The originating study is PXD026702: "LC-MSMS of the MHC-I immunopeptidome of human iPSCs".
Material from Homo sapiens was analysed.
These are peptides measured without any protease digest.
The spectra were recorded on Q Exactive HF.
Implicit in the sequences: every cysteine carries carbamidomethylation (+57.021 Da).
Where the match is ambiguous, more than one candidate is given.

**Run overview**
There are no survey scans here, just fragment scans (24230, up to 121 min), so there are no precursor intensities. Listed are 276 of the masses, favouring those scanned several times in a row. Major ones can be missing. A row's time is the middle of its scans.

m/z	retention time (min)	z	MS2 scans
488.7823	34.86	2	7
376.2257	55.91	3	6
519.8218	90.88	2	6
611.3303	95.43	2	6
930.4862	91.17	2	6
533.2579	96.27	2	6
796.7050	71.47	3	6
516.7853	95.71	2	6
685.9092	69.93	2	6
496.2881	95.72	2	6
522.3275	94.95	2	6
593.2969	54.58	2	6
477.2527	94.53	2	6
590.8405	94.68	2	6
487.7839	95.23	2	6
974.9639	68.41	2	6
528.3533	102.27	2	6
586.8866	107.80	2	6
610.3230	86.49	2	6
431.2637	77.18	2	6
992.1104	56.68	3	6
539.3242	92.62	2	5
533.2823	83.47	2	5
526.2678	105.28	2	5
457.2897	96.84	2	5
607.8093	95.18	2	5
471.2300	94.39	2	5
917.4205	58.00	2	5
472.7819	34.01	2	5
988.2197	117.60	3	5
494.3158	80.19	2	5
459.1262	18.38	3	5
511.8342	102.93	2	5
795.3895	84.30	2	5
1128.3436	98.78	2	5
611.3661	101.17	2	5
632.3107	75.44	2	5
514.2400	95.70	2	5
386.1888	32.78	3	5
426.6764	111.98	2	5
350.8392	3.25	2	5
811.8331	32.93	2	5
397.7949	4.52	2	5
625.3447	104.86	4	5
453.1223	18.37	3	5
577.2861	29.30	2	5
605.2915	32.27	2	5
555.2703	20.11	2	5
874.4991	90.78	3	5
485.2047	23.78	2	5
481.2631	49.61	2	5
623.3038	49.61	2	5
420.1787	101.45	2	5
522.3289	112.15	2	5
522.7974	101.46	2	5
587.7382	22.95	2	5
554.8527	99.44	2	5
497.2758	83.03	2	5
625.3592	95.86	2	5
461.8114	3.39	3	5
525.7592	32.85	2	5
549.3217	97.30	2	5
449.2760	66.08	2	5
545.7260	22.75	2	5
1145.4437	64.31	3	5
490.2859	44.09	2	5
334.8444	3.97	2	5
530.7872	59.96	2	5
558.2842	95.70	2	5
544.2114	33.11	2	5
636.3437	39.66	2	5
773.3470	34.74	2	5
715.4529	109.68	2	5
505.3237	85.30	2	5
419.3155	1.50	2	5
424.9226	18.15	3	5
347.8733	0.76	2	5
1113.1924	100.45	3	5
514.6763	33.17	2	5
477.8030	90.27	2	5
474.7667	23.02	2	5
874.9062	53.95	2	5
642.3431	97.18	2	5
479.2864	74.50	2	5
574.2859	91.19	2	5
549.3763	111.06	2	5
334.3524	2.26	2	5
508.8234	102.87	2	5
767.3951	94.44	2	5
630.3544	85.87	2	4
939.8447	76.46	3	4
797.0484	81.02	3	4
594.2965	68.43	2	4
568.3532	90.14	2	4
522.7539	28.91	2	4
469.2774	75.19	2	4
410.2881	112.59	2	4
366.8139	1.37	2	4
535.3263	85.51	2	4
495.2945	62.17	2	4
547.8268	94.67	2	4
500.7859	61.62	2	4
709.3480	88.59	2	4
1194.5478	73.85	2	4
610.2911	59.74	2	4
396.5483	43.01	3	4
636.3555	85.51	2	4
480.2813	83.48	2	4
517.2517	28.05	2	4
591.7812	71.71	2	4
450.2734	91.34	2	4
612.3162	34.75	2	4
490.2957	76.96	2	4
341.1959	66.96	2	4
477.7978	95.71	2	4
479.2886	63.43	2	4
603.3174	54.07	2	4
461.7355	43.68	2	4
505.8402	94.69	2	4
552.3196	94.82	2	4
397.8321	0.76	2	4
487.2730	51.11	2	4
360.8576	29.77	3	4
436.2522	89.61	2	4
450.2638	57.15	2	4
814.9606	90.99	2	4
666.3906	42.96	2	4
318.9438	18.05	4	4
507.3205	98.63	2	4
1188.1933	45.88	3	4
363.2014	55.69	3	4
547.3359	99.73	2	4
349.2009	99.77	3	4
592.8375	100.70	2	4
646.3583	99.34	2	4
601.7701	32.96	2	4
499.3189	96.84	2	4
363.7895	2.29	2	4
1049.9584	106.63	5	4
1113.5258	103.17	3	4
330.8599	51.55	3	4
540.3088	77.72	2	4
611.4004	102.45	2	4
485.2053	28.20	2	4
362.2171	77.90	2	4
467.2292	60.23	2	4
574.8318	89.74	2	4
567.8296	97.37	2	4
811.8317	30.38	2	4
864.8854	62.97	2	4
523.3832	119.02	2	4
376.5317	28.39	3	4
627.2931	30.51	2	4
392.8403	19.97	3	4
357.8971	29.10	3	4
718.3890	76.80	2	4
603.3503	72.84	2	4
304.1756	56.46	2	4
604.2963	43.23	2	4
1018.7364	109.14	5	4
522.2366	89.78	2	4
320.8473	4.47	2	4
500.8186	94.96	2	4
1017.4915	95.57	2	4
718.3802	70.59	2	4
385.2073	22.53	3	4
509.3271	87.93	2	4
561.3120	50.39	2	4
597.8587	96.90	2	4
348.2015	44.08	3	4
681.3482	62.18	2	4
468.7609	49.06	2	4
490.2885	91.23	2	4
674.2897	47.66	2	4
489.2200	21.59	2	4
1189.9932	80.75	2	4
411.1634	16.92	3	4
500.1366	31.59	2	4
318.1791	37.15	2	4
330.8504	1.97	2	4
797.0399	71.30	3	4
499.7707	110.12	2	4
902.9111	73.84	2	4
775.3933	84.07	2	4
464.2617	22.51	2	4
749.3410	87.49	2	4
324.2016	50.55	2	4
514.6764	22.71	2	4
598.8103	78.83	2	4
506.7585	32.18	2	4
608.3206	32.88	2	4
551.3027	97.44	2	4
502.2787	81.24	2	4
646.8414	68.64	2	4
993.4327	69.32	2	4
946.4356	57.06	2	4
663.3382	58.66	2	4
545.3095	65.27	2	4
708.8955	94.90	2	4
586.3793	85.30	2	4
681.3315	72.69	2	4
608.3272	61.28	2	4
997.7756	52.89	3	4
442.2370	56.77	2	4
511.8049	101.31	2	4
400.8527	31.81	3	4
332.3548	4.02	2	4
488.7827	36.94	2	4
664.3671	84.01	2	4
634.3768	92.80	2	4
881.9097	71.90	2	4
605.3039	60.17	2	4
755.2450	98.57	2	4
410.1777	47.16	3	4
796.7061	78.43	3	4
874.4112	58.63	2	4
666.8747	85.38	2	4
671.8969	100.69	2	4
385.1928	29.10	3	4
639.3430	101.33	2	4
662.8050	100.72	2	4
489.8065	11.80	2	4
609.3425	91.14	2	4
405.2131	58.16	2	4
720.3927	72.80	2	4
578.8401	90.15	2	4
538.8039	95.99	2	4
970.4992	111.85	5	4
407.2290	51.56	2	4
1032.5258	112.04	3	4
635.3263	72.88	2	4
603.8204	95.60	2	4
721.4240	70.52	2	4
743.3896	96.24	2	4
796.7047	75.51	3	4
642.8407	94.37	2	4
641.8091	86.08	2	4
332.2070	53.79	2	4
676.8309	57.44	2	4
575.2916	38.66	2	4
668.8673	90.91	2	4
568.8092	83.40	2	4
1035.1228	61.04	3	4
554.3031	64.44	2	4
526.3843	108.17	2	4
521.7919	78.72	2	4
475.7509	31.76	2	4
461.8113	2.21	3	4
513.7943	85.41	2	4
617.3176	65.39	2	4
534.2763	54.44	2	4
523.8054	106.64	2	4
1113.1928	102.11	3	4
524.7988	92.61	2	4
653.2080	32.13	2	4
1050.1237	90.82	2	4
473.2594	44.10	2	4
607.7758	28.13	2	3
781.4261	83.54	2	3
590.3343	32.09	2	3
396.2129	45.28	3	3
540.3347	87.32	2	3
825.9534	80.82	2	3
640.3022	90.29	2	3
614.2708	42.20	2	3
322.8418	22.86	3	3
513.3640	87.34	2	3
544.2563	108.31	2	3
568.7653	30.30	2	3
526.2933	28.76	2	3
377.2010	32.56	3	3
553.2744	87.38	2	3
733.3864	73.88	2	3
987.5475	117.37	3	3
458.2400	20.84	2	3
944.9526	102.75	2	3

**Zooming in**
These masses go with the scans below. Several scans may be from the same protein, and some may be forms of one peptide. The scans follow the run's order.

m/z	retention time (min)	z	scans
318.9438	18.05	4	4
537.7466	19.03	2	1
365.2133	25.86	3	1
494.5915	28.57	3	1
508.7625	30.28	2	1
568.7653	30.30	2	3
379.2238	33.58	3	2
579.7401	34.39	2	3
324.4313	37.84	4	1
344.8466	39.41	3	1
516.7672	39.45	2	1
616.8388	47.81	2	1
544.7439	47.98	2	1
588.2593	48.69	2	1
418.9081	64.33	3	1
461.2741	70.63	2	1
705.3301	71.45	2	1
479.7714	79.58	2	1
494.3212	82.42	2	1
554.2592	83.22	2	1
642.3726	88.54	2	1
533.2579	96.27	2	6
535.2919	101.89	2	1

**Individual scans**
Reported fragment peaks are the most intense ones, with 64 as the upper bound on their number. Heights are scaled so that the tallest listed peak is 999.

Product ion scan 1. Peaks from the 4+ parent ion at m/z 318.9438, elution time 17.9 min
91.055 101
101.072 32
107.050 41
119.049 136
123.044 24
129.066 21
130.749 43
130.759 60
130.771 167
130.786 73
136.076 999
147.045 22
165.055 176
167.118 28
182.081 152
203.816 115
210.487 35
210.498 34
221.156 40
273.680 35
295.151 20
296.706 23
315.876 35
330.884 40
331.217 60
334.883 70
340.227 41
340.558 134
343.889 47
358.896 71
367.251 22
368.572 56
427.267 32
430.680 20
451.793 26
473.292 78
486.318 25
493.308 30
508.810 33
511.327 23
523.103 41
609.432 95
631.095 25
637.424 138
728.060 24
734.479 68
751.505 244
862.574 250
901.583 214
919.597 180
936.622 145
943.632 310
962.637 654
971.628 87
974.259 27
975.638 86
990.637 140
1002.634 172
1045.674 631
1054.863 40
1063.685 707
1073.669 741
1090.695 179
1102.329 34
Assigned peaks: y(1) at 182.081, b(3) 2+ at 221.156, b(5) at 637.424, b(6) at 734.479, b(7) at 862.574, b(8) at 919.597, b(9) at 990.637, b(9) 3+ at 330.884, b(8)-H2O at 901.583, b(8)-NH3 2+ at 451.793, b(10)-H2O at 1073.669, a(5) at 609.432, a(9) at 962.637, Imm-Y at 136.076
Candidate: RKRPVPKGATY (confident)
Source protein: Large ribosomal subunit protein eL15 (RPL15, P61313)

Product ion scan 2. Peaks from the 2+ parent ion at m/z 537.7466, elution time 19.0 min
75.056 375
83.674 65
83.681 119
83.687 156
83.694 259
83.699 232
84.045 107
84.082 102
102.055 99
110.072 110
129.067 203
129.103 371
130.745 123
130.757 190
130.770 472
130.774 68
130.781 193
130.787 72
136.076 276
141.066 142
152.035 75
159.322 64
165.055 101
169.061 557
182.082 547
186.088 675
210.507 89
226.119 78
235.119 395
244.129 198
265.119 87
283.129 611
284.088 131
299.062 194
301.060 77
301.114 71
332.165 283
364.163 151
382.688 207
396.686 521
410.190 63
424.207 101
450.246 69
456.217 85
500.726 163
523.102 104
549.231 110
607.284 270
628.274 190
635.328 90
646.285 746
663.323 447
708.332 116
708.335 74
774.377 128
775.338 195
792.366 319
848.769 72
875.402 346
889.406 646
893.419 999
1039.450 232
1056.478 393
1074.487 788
Assigned peaks: y(1) at 182.082, y(2) at 283.129, y(4) at 549.231, y(5) at 646.285, y(6) at 774.377, y(7) at 889.406, b(2) at 186.088, b(3) at 301.114, b(6) at 663.323, b(6) 2+ at 332.165, b(7) at 792.366, b(7) 2+ at 396.686, b(8) at 893.419, y(2)-H2O at 265.119, y(5)-H2O at 628.274, y(8)-NH3 2+ at 500.726, b(2)-NH3 at 169.061, b(3)-NH3 at 284.088, b(7)-NH3 at 775.338, b(8)-H2O at 875.402, a(6) at 635.328, parent at 1074.487, int. PH at 235.119, int. DK at 244.129, int. PHE at 364.163, Imm-E-H2O at 84.045, Imm-K-NH3 at 84.082, Imm-E at 102.055, Imm-H at 110.072, Imm-Y at 136.076
Candidate: GQDKPHETY (confident)
Source protein: General transcription factor 3C polypeptide 1 (GTF3C1, Q12789)

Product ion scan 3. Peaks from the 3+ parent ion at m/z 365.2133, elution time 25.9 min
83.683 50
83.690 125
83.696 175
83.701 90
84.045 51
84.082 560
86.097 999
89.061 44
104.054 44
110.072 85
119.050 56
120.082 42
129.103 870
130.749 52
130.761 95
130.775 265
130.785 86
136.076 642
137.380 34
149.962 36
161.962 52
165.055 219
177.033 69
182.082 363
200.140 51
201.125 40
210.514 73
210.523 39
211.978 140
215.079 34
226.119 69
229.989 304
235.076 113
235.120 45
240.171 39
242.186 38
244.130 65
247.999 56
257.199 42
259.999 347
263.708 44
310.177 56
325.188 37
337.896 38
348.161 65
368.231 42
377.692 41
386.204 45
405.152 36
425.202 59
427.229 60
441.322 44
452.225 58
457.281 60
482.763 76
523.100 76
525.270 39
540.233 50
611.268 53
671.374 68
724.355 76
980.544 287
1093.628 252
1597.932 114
Assigned peaks: y(1) at 182.082, y(2) at 310.177, y(3) at 425.202, y(4) at 540.233, y(5) at 611.268, y(6) at 724.355, y(8) at 980.544, b(2) at 242.186, parent at 1093.628, int. KKIA at 441.322, Imm-K-NH3 at 84.082, Imm-L/I at 86.097, Imm-Y at 136.076
Candidate: IKKIADDKY (confident)
Source protein: Endoplasmin (HSP90B1, P14625)

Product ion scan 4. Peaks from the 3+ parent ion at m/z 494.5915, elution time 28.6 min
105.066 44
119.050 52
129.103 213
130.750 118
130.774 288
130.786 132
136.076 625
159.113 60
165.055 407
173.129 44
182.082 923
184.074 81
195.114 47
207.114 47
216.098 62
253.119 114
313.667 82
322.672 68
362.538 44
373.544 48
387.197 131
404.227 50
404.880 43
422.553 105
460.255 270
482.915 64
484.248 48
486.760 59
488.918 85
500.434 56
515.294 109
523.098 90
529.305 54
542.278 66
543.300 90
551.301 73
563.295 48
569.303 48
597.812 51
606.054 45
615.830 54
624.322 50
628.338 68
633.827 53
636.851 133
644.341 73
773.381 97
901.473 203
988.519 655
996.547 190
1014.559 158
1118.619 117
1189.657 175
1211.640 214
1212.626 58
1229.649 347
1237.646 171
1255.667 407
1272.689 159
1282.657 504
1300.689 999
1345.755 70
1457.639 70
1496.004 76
Assigned peaks: y(1) at 182.082, y(2) at 253.119, b(3) at 387.197, b(4) at 515.294, b(5) at 644.341, b(5) 2+ at 322.672, b(6) at 773.381, b(7) at 901.473, b(8) at 1014.559, b(9) 2+ at 551.301, b(10) at 1229.649, b(11) at 1300.689, b(5)-H2O 2+ at 313.667, b(8)-H2O at 996.547, b(10)-H2O at 1211.640, b(10)-NH3 at 1212.626, a(11) at 1272.689, parent-NH3 3+ at 488.918, int. SQ at 216.098, Imm-Y at 136.076
Candidate: RTEKEEKLSQAY (confident)
Source protein: Protein LSM12 (LSM12, Q3MHD2)

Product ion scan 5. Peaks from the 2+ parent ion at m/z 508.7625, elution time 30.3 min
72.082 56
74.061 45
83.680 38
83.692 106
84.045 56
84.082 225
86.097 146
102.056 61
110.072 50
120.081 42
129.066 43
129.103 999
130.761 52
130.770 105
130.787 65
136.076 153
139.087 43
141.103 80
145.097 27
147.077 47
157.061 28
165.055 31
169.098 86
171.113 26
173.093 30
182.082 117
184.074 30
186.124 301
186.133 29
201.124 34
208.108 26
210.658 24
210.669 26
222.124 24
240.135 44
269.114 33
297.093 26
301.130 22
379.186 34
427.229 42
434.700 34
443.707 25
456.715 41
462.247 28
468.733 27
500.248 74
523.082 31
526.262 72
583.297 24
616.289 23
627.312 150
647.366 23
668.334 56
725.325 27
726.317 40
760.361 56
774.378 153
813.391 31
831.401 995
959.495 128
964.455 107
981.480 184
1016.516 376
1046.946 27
Assigned peaks: y(1) at 182.082, y(2) at 269.114, y(4) at 526.262, y(5) at 627.312, y(6) at 774.378, y(7) at 831.401, y(8) at 959.495, b(2) at 186.124, b(6) at 647.366, y(7)-H2O at 813.391, b(2)-NH3 at 169.098, parent-NH3 2+ at 500.248, parent at 1016.516, int. GFTR at 462.247, Imm-T at 74.061, Imm-K-NH3 at 84.082, Imm-F at 120.081, Imm-Y at 136.076
Candidate: GKGFTRTSY (probable)
Source protein: Zinc finger protein with KRAB and SCAN domains 4 (ZKSCAN4, Q969J2)

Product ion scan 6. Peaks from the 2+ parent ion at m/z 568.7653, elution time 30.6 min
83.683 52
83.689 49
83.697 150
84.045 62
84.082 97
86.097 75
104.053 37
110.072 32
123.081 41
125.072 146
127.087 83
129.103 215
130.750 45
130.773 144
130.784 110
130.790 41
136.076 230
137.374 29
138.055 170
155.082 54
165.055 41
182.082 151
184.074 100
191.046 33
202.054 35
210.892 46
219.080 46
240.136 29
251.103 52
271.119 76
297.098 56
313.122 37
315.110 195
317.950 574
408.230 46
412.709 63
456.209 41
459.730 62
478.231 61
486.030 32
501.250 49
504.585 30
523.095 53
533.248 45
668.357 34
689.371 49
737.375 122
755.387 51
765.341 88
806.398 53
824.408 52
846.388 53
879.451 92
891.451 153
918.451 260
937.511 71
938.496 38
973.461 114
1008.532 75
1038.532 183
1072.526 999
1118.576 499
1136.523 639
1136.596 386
Assigned peaks: y(1) at 182.082, y(2) at 313.122, y(5) at 668.357, y(6) at 755.387, y(7) at 918.451, y(7) 2+ at 459.730, y(8) 2+ at 533.248, b(2) at 219.080, b(7) at 824.408, b(7) 2+ at 412.709, b(8) 2+ at 478.231, y(6)-H2O at 737.375, y(8)-CH4SO 2+ at 501.250, b(2)-CH4SO at 155.082, b(6)-CH4SO at 689.371, b(7)-H2O at 806.398, b(8)-CH4SO at 891.451, parent at 1136.523, Imm-K-NH3 at 84.082, Imm-M at 104.053, Imm-Y at 136.076
Candidate: AM(+15.99)YSRKAMY (confident)
Source protein: Large ribosomal subunit protein eL6 (RPL6, Q02878)

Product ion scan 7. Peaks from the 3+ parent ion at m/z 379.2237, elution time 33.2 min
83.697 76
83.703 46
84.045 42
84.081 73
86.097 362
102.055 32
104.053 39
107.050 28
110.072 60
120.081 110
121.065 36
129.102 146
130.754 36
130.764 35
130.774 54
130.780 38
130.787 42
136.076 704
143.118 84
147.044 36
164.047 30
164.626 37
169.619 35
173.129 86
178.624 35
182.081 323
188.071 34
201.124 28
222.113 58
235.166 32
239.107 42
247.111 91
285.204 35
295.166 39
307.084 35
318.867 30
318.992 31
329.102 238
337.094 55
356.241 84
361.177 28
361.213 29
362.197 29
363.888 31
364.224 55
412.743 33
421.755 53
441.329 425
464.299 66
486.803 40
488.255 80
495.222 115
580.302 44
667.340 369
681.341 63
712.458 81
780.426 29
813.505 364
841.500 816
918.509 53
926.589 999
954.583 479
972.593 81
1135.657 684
Assigned peaks: y(1) at 182.081, y(2) at 295.166, y(5) at 667.340, y(6) at 780.426, b(2) at 285.204, b(3) at 356.241, b(3) 2+ at 178.624, b(4) 2+ at 235.166, b(6) at 712.458, b(7) at 841.500, b(8) at 954.583, b(3)-H2O 2+ at 169.619, b(7)-NH3 2+ at 412.743, a(7) at 813.505, a(8) at 926.589, parent at 1135.657, int. IS-CO at 173.129, int. IS at 201.124, Imm-E-H2O at 84.045, Imm-K-NH3 at 84.081, Imm-L/I at 86.097, Imm-E at 102.055, Imm-Y at 136.076
Candidate: RKAISRELY (confident)
Source protein: Protein BUD31 homolog (BUD31, P41223)

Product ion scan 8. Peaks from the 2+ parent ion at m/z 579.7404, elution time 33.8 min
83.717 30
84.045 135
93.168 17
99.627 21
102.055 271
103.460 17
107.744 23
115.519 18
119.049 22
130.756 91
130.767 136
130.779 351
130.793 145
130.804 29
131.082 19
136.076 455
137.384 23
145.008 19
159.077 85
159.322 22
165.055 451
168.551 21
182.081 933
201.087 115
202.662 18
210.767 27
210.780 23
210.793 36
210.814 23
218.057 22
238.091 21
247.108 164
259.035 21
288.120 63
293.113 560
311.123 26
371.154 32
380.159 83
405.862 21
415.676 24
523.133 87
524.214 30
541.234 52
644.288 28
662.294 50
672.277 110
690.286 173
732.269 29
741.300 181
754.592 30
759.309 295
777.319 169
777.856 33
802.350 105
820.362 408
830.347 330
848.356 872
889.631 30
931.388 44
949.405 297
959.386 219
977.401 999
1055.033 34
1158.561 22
Assigned peaks: y(1) at 182.081, y(2) at 311.123, b(6) at 690.286, b(7) at 777.319, b(8) at 848.356, b(9) at 977.401, y(2)-H2O at 293.113, b(5)-H2O at 541.234, b(6)-H2O at 672.277, b(7)-H2O at 759.309, b(7)-H2O 2+ at 380.159, b(8)-H2O at 830.347, b(8)-H2O 2+ at 415.676, b(9)-H2O at 959.386, a(1) at 102.055, a(6) at 662.294, a(8) at 820.362, a(9) at 949.405, int. SA-CO at 131.082, int. SA at 159.077, int. AE at 201.087, int. SAE at 288.120, Imm-E-H2O at 84.045, Imm-Y at 136.076
Candidate: ETDRGMSAEY (probable)
Source protein: Sorting and assembly machinery component 50 homolog (SAMM50, Q9Y512)

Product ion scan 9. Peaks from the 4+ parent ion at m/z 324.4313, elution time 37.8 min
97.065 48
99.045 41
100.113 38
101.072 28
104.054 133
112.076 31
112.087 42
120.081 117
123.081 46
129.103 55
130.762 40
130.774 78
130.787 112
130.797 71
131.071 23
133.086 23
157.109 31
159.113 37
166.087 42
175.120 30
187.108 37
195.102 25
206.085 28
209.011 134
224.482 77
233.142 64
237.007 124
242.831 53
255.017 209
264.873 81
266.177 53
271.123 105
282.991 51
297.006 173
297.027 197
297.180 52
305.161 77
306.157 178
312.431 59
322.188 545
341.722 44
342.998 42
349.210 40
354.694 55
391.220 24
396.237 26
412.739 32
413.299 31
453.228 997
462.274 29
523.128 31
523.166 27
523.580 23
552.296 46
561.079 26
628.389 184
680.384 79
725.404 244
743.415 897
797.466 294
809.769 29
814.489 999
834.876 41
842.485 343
Assigned peaks: y(1) at 166.087, y(2) at 322.188, y(3) at 453.228, y(4) at 552.296, b(3) at 413.299, b(5) at 628.389, b(6) at 743.415, b(7) at 842.485, y(2)-NH3 at 305.161, b(6)-H2O at 725.404, b(7)-H2O 2+ at 412.739, a(7) at 814.489, Imm-Q at 101.072, Imm-M at 104.054, Imm-R-NH3 at 112.087, Imm-F at 120.081
Candidate: RKKQSDVMRF (confident)
Source protein: Large ribosomal subunit protein eL15 (RPL15, P61313)

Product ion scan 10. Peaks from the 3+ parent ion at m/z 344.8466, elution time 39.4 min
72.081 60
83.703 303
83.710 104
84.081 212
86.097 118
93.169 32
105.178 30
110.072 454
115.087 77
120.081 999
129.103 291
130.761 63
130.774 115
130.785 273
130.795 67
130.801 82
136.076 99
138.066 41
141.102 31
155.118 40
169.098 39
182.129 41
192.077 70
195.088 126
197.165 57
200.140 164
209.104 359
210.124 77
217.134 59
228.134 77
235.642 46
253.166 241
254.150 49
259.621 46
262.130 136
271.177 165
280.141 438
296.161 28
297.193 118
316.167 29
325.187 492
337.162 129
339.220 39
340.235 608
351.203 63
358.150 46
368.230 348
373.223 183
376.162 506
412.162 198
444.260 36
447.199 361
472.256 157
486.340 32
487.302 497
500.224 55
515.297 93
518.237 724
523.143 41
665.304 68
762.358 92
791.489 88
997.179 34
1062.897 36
Assigned peaks: y(3) at 376.162, y(4) at 447.199, y(5) at 518.237, y(5) 2+ at 259.621, y(6) at 665.304, y(7) at 762.358, b(2) at 200.140, b(3) at 271.177, b(4) at 368.230, b(5) at 515.297, y(3)-H2O at 358.150, b(2)-H2O at 182.129, b(3)-H2O at 253.166, b(3)-NH3 at 254.150, b(4)-NH3 at 351.203, a(4) at 340.235, a(5) at 487.302, int. AP-CO at 141.102, int. AP at 169.098, int. HG at 195.088, int. AH at 209.104, int. AAH at 280.141, int. KAP at 297.193, int. APF at 316.167, int. AAHG at 337.162, int. KAPF at 444.260, Imm-K-NH3 at 84.081, Imm-H at 110.072, Imm-F at 120.081, Imm-Y at 136.076
Candidate: AKAPFAAHGY (confident)
Source protein: Proteasome subunit beta type-2 (PSMB2, P49721)

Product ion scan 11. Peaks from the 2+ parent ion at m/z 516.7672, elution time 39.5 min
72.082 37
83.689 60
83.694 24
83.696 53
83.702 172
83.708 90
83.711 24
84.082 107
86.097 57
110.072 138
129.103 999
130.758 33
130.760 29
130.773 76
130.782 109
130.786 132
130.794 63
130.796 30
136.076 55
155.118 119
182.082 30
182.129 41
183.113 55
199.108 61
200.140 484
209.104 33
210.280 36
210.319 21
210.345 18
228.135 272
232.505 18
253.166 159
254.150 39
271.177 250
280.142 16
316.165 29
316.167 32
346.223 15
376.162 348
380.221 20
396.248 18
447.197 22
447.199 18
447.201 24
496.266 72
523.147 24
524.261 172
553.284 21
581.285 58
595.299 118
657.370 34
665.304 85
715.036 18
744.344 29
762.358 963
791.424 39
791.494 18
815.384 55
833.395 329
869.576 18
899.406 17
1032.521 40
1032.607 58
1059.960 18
The same neutral mass as scan 10, in a different charge state and at about the same time. The peaks in common include scan 10's b(2), b(3), y(3), y(4), y(6) and y(7).
Assigned peaks: y(1) at 182.082, y(3) at 376.162, y(4) at 447.199, y(6) at 665.304, y(7) at 762.358, y(8) at 833.395, b(2) at 200.140, b(3) at 271.177, b(7) at 657.370, b(2)-H2O at 182.129, b(2)-NH3 at 183.113, b(3)-H2O at 253.166, b(3)-NH3 at 254.150, parent at 1032.521, int. AH at 209.104, int. AAH at 280.142, int. APF at 316.167, int. PFAAH at 524.261, int. PFAAHG at 581.285, Imm-K-NH3 at 84.082, Imm-H at 110.072, Imm-Y at 136.076
Candidate: AKAPFAAHGY (confident)
Source protein: Proteasome subunit beta type-2 (PSMB2, P49721)

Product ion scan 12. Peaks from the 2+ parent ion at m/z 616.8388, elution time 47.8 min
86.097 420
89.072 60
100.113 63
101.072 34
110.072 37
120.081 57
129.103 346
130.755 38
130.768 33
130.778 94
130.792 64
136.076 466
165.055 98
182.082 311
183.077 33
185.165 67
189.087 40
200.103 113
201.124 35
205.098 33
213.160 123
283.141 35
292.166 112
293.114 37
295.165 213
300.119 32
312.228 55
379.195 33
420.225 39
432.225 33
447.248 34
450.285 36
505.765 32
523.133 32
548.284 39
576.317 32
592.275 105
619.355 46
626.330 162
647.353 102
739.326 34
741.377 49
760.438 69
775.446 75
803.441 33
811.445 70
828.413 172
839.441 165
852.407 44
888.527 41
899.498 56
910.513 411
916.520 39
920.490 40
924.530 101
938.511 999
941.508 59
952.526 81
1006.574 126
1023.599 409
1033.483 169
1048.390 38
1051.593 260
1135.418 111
Assigned peaks: y(1) at 182.082, y(2) at 295.165, y(8) at 941.508, b(2) at 292.166, b(5) at 619.355, b(7) at 839.441, b(7) 2+ at 420.225, b(8) at 938.511, b(9) at 1051.593, a(7) at 811.445, a(8) at 910.513, a(9) at 1023.599, int. VI-CO at 185.165, int. VI at 213.160, Imm-L/I at 86.097, Imm-Q at 101.072, Imm-Y at 136.076
Candidate: YKAKQGYVIY (confident)
Source protein: Large ribosomal subunit protein eL15 (RPL15, P61313)

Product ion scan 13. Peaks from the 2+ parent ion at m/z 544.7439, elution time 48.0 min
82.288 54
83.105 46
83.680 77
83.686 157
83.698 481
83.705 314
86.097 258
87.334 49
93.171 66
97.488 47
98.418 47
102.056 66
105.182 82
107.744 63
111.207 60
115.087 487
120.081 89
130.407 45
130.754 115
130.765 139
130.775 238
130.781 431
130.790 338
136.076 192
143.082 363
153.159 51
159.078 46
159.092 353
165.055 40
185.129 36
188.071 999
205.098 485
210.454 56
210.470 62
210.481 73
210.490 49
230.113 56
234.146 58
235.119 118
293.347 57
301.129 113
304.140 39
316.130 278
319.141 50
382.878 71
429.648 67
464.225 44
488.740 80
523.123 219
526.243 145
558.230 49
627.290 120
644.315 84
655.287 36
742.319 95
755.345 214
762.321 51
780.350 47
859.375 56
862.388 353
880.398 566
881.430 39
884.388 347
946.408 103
Assigned peaks: y(1) at 205.098, y(5) at 762.321, y(6) at 859.375, y(7) at 946.408, b(2) at 143.082, b(3) at 230.113, b(5) at 464.225, b(6) at 627.290, b(7) at 755.345, b(8) at 884.388, y(2)-H2O at 316.130, a(2) at 115.087, int. PHYQ at 526.243, int. HYQE at 558.230, int. PHYQE at 655.287, Imm-E at 102.056, Imm-Y at 136.076, Imm-W at 159.092
Candidate: AASPHYQEW (confident)
Source protein: Sterile alpha motif domain-containing protein 1 (SAMD1, Q6SPF0)

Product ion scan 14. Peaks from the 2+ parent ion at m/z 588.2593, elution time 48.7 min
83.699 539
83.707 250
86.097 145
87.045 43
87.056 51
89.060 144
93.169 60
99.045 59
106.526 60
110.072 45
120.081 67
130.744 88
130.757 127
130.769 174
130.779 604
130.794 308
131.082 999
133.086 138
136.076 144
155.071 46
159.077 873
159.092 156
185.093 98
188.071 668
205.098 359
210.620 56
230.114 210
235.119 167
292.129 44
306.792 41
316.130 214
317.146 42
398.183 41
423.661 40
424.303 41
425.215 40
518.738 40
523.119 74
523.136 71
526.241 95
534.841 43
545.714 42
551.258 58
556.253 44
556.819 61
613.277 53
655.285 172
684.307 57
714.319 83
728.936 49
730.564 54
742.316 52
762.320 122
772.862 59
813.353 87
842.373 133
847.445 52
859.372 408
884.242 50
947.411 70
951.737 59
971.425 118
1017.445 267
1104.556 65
Relative to scan 13, the neutral mass is about 87.03 Da heavier. Shared peaks include that scan's y(1), y(5) and y(6). Shifted by that mass: that scan's b(2) to 230.114 (b(3) here), b(3) to 317.146 (b(4) here), b(5) to 551.258 (b(6) here), b(6) to 714.319 (b(7) here), b(7) to 842.373 (b(8) here).
Assigned peaks: y(1) at 205.098, y(5) at 762.320, y(6) at 859.372, y(8) at 1017.445, b(2) at 159.077, b(3) at 230.114, b(4) at 317.146, b(6) at 551.258, b(7) at 714.319, b(8) at 842.373, b(9) at 971.425, y(2)-H2O at 316.130, a(2) at 131.082, int. SP at 185.093, int. PH at 235.119, int. YQ at 292.129, int. PHY at 398.183, int. PHYQ at 526.241, int. PHYQE at 655.285, Imm-H at 110.072, Imm-Y at 136.076, Imm-W at 159.092
Candidate: SAASPHYQEW (confident)
Source protein: Sterile alpha motif domain-containing protein 1 (SAMD1, Q6SPF0)

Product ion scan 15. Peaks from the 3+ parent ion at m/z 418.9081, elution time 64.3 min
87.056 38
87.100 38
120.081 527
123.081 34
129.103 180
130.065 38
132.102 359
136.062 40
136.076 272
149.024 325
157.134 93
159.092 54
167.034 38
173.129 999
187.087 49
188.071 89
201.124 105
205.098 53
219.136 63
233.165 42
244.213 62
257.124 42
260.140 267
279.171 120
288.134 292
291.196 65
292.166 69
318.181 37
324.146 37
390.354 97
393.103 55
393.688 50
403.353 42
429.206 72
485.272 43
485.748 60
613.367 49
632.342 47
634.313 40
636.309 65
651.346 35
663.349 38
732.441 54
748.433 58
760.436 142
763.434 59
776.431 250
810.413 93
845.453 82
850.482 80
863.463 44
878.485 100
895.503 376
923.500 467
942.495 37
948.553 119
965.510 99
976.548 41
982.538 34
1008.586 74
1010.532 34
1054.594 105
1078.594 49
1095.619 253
Assigned peaks: y(1) at 132.102, y(2) at 279.171, y(6) at 763.434, y(8) at 1054.594, b(2) at 201.124, b(7) at 863.463, b(8) at 976.548, b(7)-H2O at 845.453, a(2) at 173.129, a(8) at 948.553, int. NKEI at 485.272, Imm-N at 87.056, Imm-F at 120.081, Imm-Y at 136.076
Candidate: SLYKNKEIFL (confident)
Source protein: Endoplasmin (HSP90B1, P14625)

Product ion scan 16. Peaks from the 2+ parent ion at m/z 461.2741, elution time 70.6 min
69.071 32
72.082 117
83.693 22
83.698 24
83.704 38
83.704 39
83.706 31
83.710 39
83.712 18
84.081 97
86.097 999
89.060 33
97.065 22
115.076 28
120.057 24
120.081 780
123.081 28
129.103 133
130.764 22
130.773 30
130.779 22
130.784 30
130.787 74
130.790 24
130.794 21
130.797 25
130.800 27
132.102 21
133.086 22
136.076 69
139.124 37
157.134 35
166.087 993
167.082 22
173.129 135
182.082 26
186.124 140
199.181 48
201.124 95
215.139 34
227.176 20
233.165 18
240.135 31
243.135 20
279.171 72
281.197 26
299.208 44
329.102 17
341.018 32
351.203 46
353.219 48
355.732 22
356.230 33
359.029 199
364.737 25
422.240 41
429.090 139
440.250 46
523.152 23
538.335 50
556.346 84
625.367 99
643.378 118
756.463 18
Assigned peaks: y(1) at 166.087, y(2) at 279.171, b(2) at 186.124, b(3) at 299.208, b(4) at 356.230, b(6) at 556.346, b(7) at 643.378, b(8) at 756.463, b(3)-H2O at 281.197, b(5)-NH3 at 440.250, b(6)-H2O at 538.335, b(7)-H2O at 625.367, int. TV-CO at 173.129, int. TV at 201.124, Imm-V at 72.082, Imm-K-NH3 at 84.081, Imm-L/I at 86.097, Imm-F at 120.081
Candidate: GKIGTVSIF (confident)
Source protein: Protein RRP5 homolog (PDCD11, Q14690)

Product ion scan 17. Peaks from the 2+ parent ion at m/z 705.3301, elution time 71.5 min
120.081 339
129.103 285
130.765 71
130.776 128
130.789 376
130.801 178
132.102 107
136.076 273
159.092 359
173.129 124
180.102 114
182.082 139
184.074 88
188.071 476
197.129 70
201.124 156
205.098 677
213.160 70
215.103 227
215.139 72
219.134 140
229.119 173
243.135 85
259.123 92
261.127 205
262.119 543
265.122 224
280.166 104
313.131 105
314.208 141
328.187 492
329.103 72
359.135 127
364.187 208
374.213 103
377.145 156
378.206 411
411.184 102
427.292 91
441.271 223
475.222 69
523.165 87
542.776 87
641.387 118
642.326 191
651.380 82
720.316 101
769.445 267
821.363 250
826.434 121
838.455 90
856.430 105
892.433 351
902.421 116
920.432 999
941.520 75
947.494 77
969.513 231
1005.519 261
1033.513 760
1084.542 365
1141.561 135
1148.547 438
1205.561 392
Assigned peaks: y(1) at 205.098, y(2) at 262.119, y(3) at 377.145, b(6) at 720.316, b(7) at 821.363, b(7) 2+ at 411.184, b(8) at 920.432, b(9) at 1033.513, b(10) at 1148.547, b(11) at 1205.561, y(3)-H2O at 359.135, b(8)-CH4SO at 856.430, b(8)-H2O at 902.421, b(9)-CH4SO at 969.513, b(10)-CH4SO at 1084.542, b(11)-CH4SO at 1141.561, a(8) at 892.433, a(9) at 1005.519, int. TVI at 314.208, int. VID at 328.187, Imm-F at 120.081, Imm-W at 159.092
Candidate: M(+15.99)PFRGDTVIDGW (confident)
Source protein: Tubulin-specific chaperone D (TBCD, Q9BTW9)

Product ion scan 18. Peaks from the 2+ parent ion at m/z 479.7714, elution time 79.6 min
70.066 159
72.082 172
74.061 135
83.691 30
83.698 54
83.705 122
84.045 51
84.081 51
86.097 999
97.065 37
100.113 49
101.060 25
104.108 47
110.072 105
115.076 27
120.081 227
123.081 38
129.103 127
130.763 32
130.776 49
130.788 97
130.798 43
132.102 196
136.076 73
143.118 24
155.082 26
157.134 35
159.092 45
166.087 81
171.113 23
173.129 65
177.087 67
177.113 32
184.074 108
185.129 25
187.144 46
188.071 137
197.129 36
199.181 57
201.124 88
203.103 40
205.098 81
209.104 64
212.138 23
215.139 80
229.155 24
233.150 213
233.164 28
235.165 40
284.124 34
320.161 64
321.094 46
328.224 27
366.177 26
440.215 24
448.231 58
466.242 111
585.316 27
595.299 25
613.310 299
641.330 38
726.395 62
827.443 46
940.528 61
Assigned peaks: y(1) at 132.102, y(2) at 233.150, b(2) at 209.104, b(5) at 466.242, b(6) at 613.310, b(7) at 726.395, b(8) at 827.443, y(2)-H2O at 215.139, y(3)-H2O at 328.224, b(5)-H2O at 448.231, b(6)-H2O at 595.299, a(6) at 585.316, Imm-V at 72.082, Imm-T at 74.061, Imm-L/I at 86.097, Imm-H at 110.072, Imm-F at 120.081
Candidate: HAASVFLTL (confident)
Source protein: Tubulin-specific chaperone D (TBCD, Q9BTW9)

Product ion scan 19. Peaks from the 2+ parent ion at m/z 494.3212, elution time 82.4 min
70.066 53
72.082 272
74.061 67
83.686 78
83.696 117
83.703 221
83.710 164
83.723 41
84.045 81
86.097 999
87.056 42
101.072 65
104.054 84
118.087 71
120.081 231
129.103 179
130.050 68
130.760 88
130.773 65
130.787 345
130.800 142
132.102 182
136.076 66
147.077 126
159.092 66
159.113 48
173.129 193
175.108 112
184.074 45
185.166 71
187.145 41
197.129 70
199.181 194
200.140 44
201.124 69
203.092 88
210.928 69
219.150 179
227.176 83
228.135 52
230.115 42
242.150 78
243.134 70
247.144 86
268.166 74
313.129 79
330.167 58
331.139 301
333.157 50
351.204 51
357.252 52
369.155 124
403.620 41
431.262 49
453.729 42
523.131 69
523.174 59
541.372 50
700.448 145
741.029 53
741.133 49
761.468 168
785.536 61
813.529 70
Assigned peaks: y(1) at 118.087, y(2) at 175.108, y(7) at 761.468, b(2) at 227.176, b(6) at 700.448, b(7) at 813.529, a(2) at 199.181, a(7) at 785.536, Imm-V at 72.082, Imm-L/I at 86.097, Imm-F at 120.081
Candidate: ILGRFIIGV (probable)
Source protein: Solute carrier family 2, facilitated glucose transporter member 1 (SLC2A1, P11166)

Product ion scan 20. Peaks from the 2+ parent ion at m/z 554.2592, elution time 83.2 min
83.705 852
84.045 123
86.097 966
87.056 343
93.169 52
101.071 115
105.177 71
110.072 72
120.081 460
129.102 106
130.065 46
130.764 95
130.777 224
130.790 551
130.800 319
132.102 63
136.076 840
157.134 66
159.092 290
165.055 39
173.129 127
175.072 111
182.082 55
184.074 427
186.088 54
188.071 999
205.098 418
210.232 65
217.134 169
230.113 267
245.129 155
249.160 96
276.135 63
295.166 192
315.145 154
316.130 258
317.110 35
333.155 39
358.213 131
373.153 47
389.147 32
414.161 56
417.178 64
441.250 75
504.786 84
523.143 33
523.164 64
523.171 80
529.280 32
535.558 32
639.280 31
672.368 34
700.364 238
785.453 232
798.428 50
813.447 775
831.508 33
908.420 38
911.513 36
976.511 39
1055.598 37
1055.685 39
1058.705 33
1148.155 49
Assigned peaks: y(1) at 205.098, y(2) at 333.155, b(3) at 317.110, b(4) at 414.161, y(2)-H2O at 315.145, y(2)-NH3 at 316.130, y(3)-NH3 at 417.178, y(4)-H2O at 529.280, a(2) at 175.072, int. PFL at 358.213, Imm-Q-NH3 at 84.045, Imm-L/I at 86.097, Imm-N at 87.056, Imm-Q at 101.071, Imm-F at 120.081, Imm-W at 159.092
Candidate: DSNPFLTQW (confident)
Source protein: Ataxin-10 (ATXN10, Q9UBB4)

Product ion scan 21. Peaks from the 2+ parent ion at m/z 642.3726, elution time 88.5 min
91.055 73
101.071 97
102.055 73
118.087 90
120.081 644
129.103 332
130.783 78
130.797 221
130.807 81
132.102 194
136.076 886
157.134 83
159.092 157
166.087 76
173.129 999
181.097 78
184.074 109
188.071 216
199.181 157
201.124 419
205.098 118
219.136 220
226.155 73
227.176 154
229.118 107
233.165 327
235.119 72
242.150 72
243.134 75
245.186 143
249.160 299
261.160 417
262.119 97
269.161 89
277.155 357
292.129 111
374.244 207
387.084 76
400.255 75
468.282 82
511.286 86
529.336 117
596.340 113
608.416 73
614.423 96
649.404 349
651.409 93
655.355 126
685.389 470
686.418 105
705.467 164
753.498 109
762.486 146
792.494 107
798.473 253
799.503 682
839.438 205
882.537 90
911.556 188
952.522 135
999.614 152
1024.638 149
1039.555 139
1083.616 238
Assigned peaks: y(1) at 132.102, y(2) at 245.186, y(5) at 608.416, y(6) at 705.467, y(7) at 792.494, y(9) at 1083.616, b(2) at 201.124, b(9) at 1039.555, y(2)-H2O at 227.176, b(9)-H2O 2+ at 511.286, a(2) at 173.129, Imm-Q at 101.071, Imm-Y at 136.076
Candidate: SLYQSPHLLLL (confident)
Source protein: Ras-associating and dilute domain-containing protein (RADIL, Q96JH8)

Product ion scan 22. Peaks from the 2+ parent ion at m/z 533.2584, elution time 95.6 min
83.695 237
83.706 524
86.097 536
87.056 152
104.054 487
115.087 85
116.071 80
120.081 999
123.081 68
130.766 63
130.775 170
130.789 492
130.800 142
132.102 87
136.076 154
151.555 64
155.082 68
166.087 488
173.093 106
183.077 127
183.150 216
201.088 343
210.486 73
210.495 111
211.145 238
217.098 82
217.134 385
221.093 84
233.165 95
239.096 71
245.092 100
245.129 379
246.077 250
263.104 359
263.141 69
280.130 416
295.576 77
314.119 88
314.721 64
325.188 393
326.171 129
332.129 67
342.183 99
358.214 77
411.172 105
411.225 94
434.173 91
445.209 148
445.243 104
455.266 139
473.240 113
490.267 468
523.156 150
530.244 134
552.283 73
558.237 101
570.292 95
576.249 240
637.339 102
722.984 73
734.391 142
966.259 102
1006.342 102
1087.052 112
Assigned peaks: y(1) at 166.087, y(2) at 280.130, y(4) at 490.267, y(5) at 637.339, y(6) at 734.391, b(2) at 201.088, b(3) at 332.129, b(5) at 576.249, y(2)-NH3 at 263.104, y(4)-NH3 at 473.240, b(2)-H2O at 183.077, b(3)-H2O at 314.119, b(4)-H2O at 411.172, b(5)-H2O at 558.237, a(2) at 173.093, int. PL-CO at 183.150, int. PL at 211.145, int. PF-CO at 217.134, int. PF at 245.129, int. PLN at 325.188, int. PFP at 342.183, int. FPL at 358.214, int. PFPL at 455.266, Imm-L/I at 86.097, Imm-N at 87.056, Imm-M at 104.054, Imm-F at 120.081
Candidate: EAMPFPLNF (confident)
Source protein: Metaxin-1 (MTX1, Q13505)

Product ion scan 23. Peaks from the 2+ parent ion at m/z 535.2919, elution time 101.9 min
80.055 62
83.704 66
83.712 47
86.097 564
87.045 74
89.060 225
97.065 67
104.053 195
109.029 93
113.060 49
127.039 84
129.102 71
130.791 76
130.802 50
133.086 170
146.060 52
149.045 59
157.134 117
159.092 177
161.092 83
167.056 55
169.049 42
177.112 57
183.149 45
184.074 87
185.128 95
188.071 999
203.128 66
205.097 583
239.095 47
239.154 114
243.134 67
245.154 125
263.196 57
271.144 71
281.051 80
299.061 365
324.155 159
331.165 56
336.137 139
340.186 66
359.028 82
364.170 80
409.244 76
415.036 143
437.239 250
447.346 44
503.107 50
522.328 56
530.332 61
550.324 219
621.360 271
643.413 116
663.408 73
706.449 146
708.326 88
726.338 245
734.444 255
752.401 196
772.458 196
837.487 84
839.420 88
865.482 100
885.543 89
Assigned peaks: y(1) at 205.097, y(2) at 336.137, b(4) at 437.239, b(5) at 550.324, b(6) at 663.408, b(7) at 734.444, b(8) at 865.482, a(2) at 183.149, a(4) at 409.244, a(5) at 522.328, a(7) at 706.449, a(8) at 837.487, int. PPE at 324.155, int. PEL at 340.186, int. PPELLA at 621.360, Imm-L/I at 86.097, Imm-M at 104.053, Imm-W at 159.092
Candidate: LPPELLAMW (confident)
Source protein: UDP-GlcNAc:betaGal beta-1,3-N-acetylglucosaminyltransferase 7 (B3GNT7, Q8NFL0)

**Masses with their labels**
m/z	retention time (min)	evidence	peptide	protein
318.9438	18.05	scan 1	RKRPVPKGATY	RPL15
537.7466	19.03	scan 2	GQDKPHETY	GTF3C1
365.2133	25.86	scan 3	IKKIADDKY	HSP90B1
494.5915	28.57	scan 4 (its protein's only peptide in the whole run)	RTEKEEKLSQAY	LSM12 (rests on one peptide)
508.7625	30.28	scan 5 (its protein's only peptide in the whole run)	GKGFTRTSY	ZKSCAN4 (rests on one peptide)
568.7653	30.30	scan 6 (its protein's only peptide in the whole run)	AM(+15.99)YSRKAMY	RPL6 (rests on one peptide)
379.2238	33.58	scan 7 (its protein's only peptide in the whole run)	RKAISRELY	BUD31 (rests on one peptide)
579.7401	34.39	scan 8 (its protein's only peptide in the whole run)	ETDRGMSAEY	SAMM50 (rests on one peptide)
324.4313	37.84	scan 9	RKKQSDVMRF	RPL15
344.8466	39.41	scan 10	AKAPFAAHGY	PSMB2
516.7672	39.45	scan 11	AKAPFAAHGY	PSMB2
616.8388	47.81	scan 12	YKAKQGYVIY	RPL15
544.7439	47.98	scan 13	AASPHYQEW	SAMD1
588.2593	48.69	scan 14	SAASPHYQEW	SAMD1
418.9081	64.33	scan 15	SLYKNKEIFL	HSP90B1
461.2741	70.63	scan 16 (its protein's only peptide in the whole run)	GKIGTVSIF	PDCD11 (rests on one peptide)
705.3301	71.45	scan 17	M(+15.99)PFRGDTVIDGW	TBCD
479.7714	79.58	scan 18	HAASVFLTL	TBCD
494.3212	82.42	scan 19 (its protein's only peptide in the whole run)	ILGRFIIGV	SLC2A1 (rests on one peptide)
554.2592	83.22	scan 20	DSNPFLTQW	ATXN10
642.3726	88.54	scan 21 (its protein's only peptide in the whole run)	SLYQSPHLLLL	RADIL (rests on one peptide)
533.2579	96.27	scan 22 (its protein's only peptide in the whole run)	EAMPFPLNF	MTX1 (rests on one peptide)
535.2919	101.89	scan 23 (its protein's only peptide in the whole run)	LPPELLAMW	B3GNT7 (rests on one peptide)

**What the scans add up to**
- Scans 1, 9 and 12: 3 peptides of Large ribosomal subunit protein eL15 (RPL15, P61313). These scans cover residues 12-21, 53-62 and 71-81 of its 204 residues.
- Scans 3 and 15: 2 peptides of Endoplasmin (HSP90B1, P14625). These scans cover residues 92-101 and 472-480 of its 803 residues.
- Scans 13 and 14: 2 peptides of Sterile alpha motif domain-containing protein 1 (SAMD1, Q6SPF0). These scans cover residues 25-34 of its 538 residues.
- Scans 17 and 18: 2 peptides of Tubulin-specific chaperone D (TBCD, Q9BTW9). These scans cover residues 692-703 and 920-928 of its 1192 residues.